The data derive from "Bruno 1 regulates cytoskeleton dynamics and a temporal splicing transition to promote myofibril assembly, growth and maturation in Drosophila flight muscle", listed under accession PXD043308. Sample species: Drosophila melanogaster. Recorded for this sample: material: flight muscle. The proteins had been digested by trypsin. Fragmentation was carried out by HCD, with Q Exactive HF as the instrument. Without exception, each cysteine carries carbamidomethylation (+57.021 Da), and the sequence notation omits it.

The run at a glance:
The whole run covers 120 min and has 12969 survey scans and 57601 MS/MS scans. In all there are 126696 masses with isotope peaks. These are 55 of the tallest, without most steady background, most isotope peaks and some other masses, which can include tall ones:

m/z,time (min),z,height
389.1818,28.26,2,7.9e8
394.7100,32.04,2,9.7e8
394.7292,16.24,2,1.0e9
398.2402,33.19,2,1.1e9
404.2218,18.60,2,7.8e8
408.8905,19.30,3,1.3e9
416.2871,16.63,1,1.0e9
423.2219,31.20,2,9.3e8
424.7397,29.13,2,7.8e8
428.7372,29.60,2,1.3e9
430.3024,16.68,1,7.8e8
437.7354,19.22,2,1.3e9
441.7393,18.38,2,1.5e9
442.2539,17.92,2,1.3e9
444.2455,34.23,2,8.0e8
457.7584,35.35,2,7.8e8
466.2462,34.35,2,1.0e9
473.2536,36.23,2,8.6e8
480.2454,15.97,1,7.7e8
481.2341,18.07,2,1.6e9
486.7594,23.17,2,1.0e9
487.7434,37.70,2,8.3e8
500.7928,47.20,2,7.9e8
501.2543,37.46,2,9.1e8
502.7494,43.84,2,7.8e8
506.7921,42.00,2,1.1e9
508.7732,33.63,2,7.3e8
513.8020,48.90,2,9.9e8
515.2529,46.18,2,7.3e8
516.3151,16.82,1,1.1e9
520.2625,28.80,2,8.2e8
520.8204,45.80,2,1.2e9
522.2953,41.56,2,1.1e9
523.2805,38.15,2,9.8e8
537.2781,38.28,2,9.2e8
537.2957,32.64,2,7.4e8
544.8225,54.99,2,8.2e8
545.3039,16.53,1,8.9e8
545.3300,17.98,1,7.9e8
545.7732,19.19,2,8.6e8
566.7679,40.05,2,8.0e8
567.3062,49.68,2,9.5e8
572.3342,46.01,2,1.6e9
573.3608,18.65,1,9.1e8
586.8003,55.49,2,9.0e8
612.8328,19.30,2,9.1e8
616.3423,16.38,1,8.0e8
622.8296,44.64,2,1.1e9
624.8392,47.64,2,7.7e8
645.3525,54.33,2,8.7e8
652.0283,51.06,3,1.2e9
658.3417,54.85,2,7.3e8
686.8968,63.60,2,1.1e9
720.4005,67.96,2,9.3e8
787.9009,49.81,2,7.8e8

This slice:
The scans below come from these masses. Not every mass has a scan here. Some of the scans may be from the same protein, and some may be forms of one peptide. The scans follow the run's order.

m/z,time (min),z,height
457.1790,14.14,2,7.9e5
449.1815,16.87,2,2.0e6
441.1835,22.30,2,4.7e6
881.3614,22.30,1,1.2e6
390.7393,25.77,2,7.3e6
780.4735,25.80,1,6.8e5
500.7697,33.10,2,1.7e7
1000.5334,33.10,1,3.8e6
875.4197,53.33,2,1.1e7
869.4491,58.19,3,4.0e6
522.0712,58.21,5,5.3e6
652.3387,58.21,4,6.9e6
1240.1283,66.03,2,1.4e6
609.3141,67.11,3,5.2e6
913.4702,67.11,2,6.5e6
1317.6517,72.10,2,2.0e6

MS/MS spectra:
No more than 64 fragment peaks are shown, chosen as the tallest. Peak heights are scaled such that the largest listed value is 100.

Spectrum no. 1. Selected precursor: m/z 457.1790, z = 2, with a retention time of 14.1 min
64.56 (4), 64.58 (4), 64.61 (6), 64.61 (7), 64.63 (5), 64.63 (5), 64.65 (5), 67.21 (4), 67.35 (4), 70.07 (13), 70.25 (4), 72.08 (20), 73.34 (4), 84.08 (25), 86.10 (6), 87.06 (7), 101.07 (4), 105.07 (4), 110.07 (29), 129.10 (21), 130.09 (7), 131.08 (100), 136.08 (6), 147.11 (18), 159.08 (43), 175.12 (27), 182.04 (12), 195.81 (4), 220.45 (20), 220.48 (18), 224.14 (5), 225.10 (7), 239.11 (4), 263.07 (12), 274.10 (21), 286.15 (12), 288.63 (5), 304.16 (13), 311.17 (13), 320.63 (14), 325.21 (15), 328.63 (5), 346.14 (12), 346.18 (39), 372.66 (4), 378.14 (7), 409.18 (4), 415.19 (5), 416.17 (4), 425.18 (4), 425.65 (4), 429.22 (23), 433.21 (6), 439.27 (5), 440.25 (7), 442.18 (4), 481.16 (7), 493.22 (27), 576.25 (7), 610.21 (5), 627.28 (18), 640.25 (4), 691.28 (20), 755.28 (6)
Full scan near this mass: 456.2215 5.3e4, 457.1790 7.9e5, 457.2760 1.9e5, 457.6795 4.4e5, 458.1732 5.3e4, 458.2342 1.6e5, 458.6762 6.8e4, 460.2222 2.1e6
Interpreted peaks: {"a2": 131.08, "b2": 159.08, "y4": 346.18, "y1": 175.12, "y5": 493.22, "y5-CH4SO": 429.22, "b3": 274.10, "y7-CH4SO": 691.28, "y6++": 320.63, "y7-CH4SO++": 346.14, "y6-CH4SO": 576.25, "y7++": 378.14, "y7": 755.28, "y6-CH4SO++": 288.63, "y6": 640.25, "p-CH4SO++": 425.18}
First choice: SADM(ox)M(ox)GGGR (confidence 0.99)

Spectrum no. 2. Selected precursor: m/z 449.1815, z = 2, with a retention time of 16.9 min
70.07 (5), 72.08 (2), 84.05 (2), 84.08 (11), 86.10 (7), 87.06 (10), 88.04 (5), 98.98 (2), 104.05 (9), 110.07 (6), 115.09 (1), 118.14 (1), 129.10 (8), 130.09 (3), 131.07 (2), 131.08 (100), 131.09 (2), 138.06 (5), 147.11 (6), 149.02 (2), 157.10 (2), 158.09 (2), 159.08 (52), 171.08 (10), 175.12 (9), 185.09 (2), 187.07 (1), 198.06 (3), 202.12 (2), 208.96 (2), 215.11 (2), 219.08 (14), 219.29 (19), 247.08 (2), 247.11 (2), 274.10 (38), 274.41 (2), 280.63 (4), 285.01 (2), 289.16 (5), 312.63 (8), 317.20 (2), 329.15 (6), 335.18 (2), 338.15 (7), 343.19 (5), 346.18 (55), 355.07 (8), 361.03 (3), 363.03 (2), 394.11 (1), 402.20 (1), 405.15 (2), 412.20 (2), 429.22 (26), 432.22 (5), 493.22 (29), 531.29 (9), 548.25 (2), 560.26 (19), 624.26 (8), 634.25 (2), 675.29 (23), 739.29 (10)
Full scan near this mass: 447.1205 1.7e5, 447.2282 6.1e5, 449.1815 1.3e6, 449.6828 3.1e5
Against scan 1, the neutral mass is about 15.99 Da lighter. The peaks in common include scan 1's b2, b3, y1, y4 and y5. Moved by the same mass, divided by the ion's charge: scan 1's y6 to 624.26, y6++ to 312.63, y7 to 739.29.
Interpreted peaks: {"a2": 131.08, "y4": 346.18, "b2": 159.08, "b3": 274.10, "y5": 493.22, "y5-CH4SO": 429.22, "y7-CH4SO": 675.29, "y6-CH4SO": 560.26, "DM-CO internal": 219.08, "y7": 739.29, "y1": 175.12, "Imm-M": 104.05, "y6++": 312.63, "y6": 624.26, "Imm-D": 88.04, "y3": 289.16, "y6-CH4SO++": 280.63, "y1-NH3": 158.09, "y5++": 247.11, "DM internal": 247.08, "y2-NH3": 215.11, "b4": 405.15, "AD internal": 187.07, "DMM(ox) internal": 394.11}
First choice: SADMM(ox)GGGR (confidence 0.99)

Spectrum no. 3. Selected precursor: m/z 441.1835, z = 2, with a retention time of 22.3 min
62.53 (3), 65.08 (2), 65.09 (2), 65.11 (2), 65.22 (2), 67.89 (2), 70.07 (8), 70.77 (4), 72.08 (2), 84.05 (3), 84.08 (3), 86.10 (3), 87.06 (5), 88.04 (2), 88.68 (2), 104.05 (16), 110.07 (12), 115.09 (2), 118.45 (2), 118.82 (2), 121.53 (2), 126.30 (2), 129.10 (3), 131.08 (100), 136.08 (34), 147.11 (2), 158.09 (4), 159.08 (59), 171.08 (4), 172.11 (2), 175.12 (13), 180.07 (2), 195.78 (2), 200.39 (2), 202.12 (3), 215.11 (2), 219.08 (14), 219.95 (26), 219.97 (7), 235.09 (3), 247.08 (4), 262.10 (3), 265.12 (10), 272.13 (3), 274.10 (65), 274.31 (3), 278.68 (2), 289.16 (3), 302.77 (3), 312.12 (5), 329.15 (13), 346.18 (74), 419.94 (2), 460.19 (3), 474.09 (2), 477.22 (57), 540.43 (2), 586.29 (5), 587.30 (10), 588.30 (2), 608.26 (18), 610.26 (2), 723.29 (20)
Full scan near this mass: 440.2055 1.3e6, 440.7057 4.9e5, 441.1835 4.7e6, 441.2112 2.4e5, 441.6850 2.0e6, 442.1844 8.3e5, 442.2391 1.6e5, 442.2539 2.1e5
Relative to scan 2, this peptide measures about 16.00 Da lighter. Recurring here: scan 2's b2, b3, y1, y3 and y4. Moved by the same mass: that scan's y5 to 477.22, y6 to 608.26, y7 to 723.29.
Interpreted peaks: {"a2": 131.08, "y4": 346.18, "b3": 274.10, "b2": 159.08, "y5": 477.22, "y7": 723.29, "y6": 608.26, "Imm-M": 104.05, "DM-CO internal": 219.08, "y4-NH3": 329.15, "y1": 175.12, "DM internal": 247.08, "y1-NH3": 158.09, "y3": 289.16, "y5-NH3": 460.19, "y3-NH3": 272.13, "y2-NH3": 215.11, "Imm-D": 88.04}
First choice: SADMMGGGR (confidence 0.99)

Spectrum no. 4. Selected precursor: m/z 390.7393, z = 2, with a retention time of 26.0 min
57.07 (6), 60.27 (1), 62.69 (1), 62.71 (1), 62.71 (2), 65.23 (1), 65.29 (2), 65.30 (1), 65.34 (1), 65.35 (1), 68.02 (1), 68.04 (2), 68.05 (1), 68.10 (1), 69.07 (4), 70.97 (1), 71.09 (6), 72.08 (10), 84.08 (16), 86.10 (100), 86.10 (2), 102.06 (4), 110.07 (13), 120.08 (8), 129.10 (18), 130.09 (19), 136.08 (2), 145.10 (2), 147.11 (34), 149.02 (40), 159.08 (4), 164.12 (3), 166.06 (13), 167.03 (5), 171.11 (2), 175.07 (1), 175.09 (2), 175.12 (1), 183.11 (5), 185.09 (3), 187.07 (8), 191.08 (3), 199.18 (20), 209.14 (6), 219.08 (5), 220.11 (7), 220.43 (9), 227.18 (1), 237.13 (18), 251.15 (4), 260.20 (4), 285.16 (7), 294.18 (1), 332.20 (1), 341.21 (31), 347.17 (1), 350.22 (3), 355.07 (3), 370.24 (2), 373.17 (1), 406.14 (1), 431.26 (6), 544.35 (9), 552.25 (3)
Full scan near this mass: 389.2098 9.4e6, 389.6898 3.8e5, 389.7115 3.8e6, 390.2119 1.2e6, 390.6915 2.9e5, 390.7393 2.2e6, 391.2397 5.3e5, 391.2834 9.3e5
Interpreted peaks: {"Imm-L/I": 86.10, "y1": 147.11, "y6++": 341.21, "y1-NH3": 130.09, "b2": 237.13, "y1-H2O": 129.10, "Imm-K-NH3": 84.08, "Imm-H": 110.07, "Imm-V": 72.08, "y5": 544.35, "LGN internal": 285.16, "y4": 431.26, "a2": 209.14, "HL internal": 251.15, "y2": 260.20, "b3": 350.22, "LG internal": 171.11}
First choice: VHLGNLK (confidence 0.98)

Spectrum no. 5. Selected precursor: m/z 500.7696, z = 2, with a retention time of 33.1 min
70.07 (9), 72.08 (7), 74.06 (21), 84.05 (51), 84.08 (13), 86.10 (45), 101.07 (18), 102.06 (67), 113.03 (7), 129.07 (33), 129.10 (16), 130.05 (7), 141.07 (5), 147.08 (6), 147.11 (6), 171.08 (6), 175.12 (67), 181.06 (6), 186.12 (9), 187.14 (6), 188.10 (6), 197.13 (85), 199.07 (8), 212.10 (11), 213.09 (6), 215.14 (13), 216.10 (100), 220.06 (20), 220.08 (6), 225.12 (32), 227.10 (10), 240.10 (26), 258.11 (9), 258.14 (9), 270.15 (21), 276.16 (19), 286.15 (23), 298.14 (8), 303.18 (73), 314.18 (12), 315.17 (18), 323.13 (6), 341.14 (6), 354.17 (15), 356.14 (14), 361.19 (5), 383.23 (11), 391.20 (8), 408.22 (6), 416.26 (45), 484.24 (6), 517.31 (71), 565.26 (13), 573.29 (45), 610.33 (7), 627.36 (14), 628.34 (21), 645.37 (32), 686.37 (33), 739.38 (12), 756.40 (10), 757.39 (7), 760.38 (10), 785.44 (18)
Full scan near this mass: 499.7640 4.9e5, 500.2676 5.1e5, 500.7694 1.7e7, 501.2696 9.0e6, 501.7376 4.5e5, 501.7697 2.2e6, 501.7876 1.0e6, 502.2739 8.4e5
Interpreted peaks: {"b2": 216.10, "Imm-E": 102.06, "Imm-E-H2O": 84.05, "y5": 573.29, "Imm-L/I": 86.10, "y6": 686.37, "a1": 74.06, "y2": 276.16, "b3": 315.17, "y7": 785.44, "y1-H2O": 129.10, "PEE internal": 356.14, "Imm-K-NH3": 84.08, "Imm-P": 70.07, "y2-H2O": 258.14, "b3-NH3": 298.14, "b2-NH3": 199.07, "Imm-V": 72.08, "y1": 147.11, "a2": 188.10, "y4-H2O": 484.24}
First choice: TNVLAPEEK (confidence 0.99)

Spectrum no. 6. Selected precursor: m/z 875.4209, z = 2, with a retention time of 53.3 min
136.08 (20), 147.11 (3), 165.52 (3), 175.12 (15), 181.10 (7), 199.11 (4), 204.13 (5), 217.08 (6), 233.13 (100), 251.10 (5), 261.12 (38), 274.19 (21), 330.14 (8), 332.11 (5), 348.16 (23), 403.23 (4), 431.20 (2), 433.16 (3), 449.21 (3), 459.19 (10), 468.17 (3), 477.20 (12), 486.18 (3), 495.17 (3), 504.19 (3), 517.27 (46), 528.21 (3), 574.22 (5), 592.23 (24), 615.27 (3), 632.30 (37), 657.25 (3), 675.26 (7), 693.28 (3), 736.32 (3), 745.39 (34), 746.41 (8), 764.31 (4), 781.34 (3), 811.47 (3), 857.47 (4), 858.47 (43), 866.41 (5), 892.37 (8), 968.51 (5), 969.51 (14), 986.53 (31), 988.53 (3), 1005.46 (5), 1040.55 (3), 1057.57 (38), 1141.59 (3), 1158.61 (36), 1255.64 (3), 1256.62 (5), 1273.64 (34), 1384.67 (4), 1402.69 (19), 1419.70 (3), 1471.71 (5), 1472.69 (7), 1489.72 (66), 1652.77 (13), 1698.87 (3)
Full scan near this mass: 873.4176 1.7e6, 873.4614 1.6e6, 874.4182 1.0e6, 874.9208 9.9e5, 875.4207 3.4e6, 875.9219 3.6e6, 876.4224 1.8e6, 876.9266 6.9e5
Interpreted peaks: {"a2": 233.13, "y13": 1489.72, "y4": 517.27, "y7": 858.47, "b2": 261.12, "y9": 1057.57, "y5": 632.30, "y10": 1158.61, "y6": 745.39, "y11": 1273.64, "y8": 986.53, "b5": 592.23, "b3": 348.16, "y2": 274.19, "Imm-Y": 136.08, "y12": 1402.69, "y1": 175.12, "y8-NH3": 969.51, "y14": 1652.77, "b4": 477.20, "b4-H2O": 459.19, "b3-H2O": 330.14, "b8": 892.37, "y13-NH3": 1472.69, "b6-H2O": 675.26, "SE internal": 217.08, "y13-H2O": 1471.71, "y8-H2O": 968.51, "p-H2O++": 866.41, "y11-NH3": 1256.62, "SED internal": 332.11, "b9": 1005.46, "b5-H2O": 574.22, "y12-H2O": 1384.67, "b7": 764.31, "y3": 403.23, "b6": 693.28, "a4": 449.21, "y10-NH3": 1141.59, "y5-NH3": 615.27, "SEDT internal": 433.16, "y11-H2O": 1255.64, "a7": 736.32, "YSED internal": 495.17, "y9-NH3": 1040.55}
First choice: PYSEDTAQLIDNEVR (confidence 0.99)

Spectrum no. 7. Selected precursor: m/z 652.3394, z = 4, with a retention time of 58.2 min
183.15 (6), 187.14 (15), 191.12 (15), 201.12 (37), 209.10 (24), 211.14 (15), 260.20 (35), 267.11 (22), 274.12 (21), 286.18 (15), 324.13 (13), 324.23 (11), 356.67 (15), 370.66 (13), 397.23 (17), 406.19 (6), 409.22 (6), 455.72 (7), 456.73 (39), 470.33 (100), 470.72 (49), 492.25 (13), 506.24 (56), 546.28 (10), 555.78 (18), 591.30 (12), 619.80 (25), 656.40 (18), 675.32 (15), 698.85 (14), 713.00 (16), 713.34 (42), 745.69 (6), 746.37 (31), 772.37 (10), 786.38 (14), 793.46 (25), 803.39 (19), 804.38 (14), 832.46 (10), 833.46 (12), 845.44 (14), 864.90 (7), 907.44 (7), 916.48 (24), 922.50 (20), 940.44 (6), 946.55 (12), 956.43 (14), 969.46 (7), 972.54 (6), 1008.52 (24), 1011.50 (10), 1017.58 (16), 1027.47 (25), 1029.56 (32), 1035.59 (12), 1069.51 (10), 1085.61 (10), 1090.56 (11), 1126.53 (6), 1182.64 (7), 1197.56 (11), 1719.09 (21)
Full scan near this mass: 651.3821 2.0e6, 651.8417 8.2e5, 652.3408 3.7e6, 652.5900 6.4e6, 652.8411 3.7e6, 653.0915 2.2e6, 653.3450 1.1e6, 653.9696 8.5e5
Interpreted peaks: {"y4": 470.33, "b10++": 506.24, "b9++": 470.72, "b2": 201.12, "y2": 260.20, "b7": 746.37, "b13++": 619.80, "y7": 793.46, "AH internal": 209.10, "y8": 922.50, "b8": 803.39, "y6": 656.40, "b11++": 555.78, "y7++": 397.23, "b20+++": 713.00, "y9-H2O": 1017.58, "y3++": 187.14, "PL internal": 211.14, "b6": 675.32, "b15++": 786.38, "HAD internal": 324.13, "b12++": 591.30, "y9": 1035.59, "y20-H2O++": 1090.56, "PLL internal": 324.23, "b19++": 1011.50, "b5": 546.28, "b17++": 907.44, "y10": 1182.64, "PL-CO internal": 183.15, "b9": 940.44, "b4": 409.22}
First choice: TVAHHEAGHAVAGWFLEHADPLLK (confidence 0.99)

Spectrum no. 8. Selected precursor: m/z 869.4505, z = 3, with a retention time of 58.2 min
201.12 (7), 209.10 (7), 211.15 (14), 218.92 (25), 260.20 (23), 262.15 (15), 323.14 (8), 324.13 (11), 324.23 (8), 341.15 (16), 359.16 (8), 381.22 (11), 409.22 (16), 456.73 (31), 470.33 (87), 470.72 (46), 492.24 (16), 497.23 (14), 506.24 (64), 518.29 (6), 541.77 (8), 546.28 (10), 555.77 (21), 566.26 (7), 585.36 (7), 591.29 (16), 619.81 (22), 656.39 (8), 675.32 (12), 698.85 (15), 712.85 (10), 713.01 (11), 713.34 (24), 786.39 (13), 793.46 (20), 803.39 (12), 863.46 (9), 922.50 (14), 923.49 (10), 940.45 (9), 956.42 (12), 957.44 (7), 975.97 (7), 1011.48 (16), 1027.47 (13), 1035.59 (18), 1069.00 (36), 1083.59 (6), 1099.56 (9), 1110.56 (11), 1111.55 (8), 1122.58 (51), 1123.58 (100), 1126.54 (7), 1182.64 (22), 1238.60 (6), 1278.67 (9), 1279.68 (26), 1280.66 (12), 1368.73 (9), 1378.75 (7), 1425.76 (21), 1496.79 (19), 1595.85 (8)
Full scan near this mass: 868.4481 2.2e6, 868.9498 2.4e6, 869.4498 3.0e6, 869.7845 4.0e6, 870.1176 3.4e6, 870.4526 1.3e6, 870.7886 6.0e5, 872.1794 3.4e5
The same neutral mass as scan 7, at another charge and at about the same time. The peaks in common include scan 7's b15++, y2, y4, y6, y7, y8, y9 and y10.
Interpreted peaks: {"y4": 470.33, "b10++": 506.24, "b9++": 470.72, "b20++": 1069.00, "y2": 260.20, "b13++": 619.81, "y10": 1182.64, "b11++": 555.77, "y12": 1425.76, "y7": 793.46, "y13": 1496.79, "y9": 1035.59, "b12++": 591.29, "b4": 409.22, "b10": 1011.48, "y8": 922.50, "PL internal": 211.15, "b10-H2O++": 497.23, "b15++": 786.39, "b6": 675.32, "b8": 803.39, "HAD internal": 324.13, "b11": 1110.56, "a4": 381.22, "b14++": 712.85, "b5": 546.28, "y11": 1368.73, "b9": 940.45, "y20++": 1099.56, "y6": 656.39, "PLL internal": 324.23, "y14": 1595.85, "b2": 201.12, "AH internal": 209.10, "y5": 585.36, "b18++": 975.97, "b13": 1238.60, "y9++": 518.29}
First choice: TVAHHEAGHAVAGWFLEHADPLLK (confidence 0.99)

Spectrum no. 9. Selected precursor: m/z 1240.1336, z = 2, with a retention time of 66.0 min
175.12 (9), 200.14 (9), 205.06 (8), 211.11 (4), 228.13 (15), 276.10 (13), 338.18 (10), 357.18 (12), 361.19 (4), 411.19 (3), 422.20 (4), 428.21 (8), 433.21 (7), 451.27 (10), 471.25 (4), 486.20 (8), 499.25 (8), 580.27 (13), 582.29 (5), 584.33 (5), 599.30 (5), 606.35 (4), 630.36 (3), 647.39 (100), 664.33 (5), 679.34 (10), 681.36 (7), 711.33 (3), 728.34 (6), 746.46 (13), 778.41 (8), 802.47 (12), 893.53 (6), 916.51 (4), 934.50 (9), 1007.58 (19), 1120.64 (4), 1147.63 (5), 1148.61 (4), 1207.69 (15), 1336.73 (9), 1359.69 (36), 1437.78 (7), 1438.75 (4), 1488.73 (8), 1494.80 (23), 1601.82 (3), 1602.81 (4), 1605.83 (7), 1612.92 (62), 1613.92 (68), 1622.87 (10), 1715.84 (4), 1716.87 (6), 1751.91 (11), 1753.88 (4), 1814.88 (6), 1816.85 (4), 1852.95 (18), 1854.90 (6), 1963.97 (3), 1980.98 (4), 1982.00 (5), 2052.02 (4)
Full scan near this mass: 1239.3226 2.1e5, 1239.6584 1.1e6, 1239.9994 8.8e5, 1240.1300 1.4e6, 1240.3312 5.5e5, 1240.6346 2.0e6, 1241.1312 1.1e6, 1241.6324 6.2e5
Interpreted peaks: {"y5": 647.39, "y13": 1494.80, "y8": 1007.58, "y16": 1852.95, "b2": 228.13, "y10": 1207.69, "y6": 746.46, "b3": 357.18, "y15": 1751.91, "y14": 1622.87, "y3": 451.27, "y2": 338.18, "y11": 1336.73, "y1": 175.12, "a2": 200.14, "b4": 428.21, "b5": 499.25, "y12": 1437.78, "y14-NH3": 1605.83, "b7": 728.34, "y7": 893.53, "b17-H2O": 1814.88, "y17": 1980.98, "y18": 2052.02, "y9": 1120.64, "NFV internal": 361.19, "b2-NH3": 211.11, "y5-NH3": 630.36, "b7-NH3": 711.33, "y17-NH3": 1963.97, "b4-NH3": 411.19}
First choice: NLEAAQTEQGTESINFVPVIYR (confidence 0.99)

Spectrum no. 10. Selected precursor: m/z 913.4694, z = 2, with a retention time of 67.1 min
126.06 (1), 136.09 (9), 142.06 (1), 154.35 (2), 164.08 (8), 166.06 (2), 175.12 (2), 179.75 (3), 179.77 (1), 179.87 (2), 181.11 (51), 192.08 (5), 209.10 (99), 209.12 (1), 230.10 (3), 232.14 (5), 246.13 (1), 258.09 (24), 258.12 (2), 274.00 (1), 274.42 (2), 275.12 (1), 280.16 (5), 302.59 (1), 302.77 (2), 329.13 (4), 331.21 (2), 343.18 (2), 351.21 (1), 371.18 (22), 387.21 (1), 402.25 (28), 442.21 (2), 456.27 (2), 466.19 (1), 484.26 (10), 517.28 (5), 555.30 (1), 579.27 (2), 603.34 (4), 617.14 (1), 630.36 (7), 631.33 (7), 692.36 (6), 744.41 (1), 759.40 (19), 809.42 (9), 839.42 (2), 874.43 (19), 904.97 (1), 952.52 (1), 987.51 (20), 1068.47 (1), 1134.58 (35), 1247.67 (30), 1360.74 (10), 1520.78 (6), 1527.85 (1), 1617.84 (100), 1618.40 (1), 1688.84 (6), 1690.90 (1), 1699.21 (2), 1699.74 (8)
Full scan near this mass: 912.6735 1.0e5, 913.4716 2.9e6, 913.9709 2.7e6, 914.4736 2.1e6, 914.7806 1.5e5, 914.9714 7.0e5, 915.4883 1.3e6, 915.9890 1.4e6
Interpreted peaks: {"y14": 1617.84, "b2": 209.10, "a2": 181.11, "y10": 1134.58, "y11": 1247.67, "y4": 402.25, "PC internal": 258.09, "PCI internal": 371.18, "y9": 987.51, "y8": 874.43, "y7": 759.40, "PCIL internal": 484.26, "y12": 1360.74, "y14++": 809.42, "PCILF internal": 631.33, "y6": 630.36, "y13": 1520.78, "b6": 692.36, "y5": 517.28, "y2": 232.14, "APC internal": 329.13, "PC-CO internal": 230.10, "b5": 579.27, "b7": 839.42, "y1": 175.12, "APCI internal": 442.21, "y3": 331.21, "b4": 466.19, "b8": 952.52, "PCILFI internal": 744.41, "CIL internal": 387.21, "p-NH3++": 904.97}
First choice: HAPCILFIDEIDAVGR (confidence 0.99)

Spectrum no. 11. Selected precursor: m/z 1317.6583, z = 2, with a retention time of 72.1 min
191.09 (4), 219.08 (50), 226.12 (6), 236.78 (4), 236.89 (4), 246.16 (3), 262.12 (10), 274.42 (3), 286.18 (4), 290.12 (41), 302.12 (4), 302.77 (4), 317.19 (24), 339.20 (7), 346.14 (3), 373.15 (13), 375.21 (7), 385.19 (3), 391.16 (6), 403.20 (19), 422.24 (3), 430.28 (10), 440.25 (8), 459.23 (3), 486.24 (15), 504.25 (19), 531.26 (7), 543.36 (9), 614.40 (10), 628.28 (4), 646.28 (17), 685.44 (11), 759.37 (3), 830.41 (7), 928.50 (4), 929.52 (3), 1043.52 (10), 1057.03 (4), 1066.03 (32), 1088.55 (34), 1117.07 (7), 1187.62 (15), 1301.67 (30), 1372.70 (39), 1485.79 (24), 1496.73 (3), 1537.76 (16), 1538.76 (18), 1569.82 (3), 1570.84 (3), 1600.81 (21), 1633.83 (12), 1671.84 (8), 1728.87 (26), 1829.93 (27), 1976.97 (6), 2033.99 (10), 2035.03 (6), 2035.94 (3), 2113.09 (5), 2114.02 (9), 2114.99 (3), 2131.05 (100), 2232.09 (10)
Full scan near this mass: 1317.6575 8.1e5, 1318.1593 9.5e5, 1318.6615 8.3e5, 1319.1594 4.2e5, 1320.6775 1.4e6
Interpreted peaks: {"y21": 2131.05, "b2": 219.08, "b3": 290.12, "y13": 1372.70, "y10": 1088.55, "y21++": 1066.03, "y12": 1301.67, "y18": 1829.93, "y17": 1728.87, "y3": 317.19, "y14": 1485.79, "y15": 1600.81, "b4": 403.20, "b5": 504.25, "b5-H2O": 486.24, "y11": 1187.62, "y7": 685.44, "y22": 2232.09, "y4": 430.28, "a3": 262.12, "y6": 614.40, "y20": 2033.99, "y5": 543.36, "y21-NH3": 2114.02, "b5-CH4SO": 440.25, "y16": 1671.84, "a4": 375.21, "b4-CH4SO": 339.20, "b3-CH4SO": 226.12, "y19": 1976.97, "a2": 191.09, "y21-H2O++": 1057.03, "ALT internal": 286.18, "y2": 246.16, "b4-H2O": 385.19}
First choice: M(ox)AALTPGFTGADIANVCNEAALIAAR (confidence 0.99)

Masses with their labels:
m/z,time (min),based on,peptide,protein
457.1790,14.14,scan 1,SADM(ox)M(ox)GGGR,Afg3l2
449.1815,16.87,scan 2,SADMM(ox)GGGR,Afg3l2
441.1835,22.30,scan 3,SADMMGGGR,Afg3l2
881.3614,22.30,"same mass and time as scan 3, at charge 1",SADMMGGGR,Afg3l2
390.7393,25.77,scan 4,VHLGNLK,Afg3l2
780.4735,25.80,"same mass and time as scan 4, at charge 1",VHLGNLK,Afg3l2
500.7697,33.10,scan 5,TNVLAPEEK,Afg3l2
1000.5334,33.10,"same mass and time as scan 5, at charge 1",TNVLAPEEK,Afg3l2
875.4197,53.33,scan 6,PYSEDTAQLIDNEVR,Afg3l2
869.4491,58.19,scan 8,TVAHHEAGHAVAGWFLEHADPLLK,Afg3l2
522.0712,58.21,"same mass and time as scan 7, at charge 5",TVAHHEAGHAVAGWFLEHADPLLK,Afg3l2
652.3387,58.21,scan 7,TVAHHEAGHAVAGWFLEHADPLLK,Afg3l2
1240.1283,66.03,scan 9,NLEAAQTEQGTESINFVPVIYR,Afg3l2
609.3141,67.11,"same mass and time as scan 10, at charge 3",HAPCILFIDEIDAVGR,Afg3l2
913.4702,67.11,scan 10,HAPCILFIDEIDAVGR,Afg3l2
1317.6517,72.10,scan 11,M(ox)AALTPGFTGADIANVCNEAALIAAR,Afg3l2

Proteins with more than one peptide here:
- Scans 1, 2, 3, 4, 5, 6, 7, 8, 9, 10 and 11: 8 peptides of AFG3 like matrix AAA peptidase subunit 2, isoform A (Afg3l2, Q8T4G5). These scans cover residues 242-263, 291-299, 419-434, 509-515, 527-552, 578-586, 588-611 and 706-720 of its 826 residues.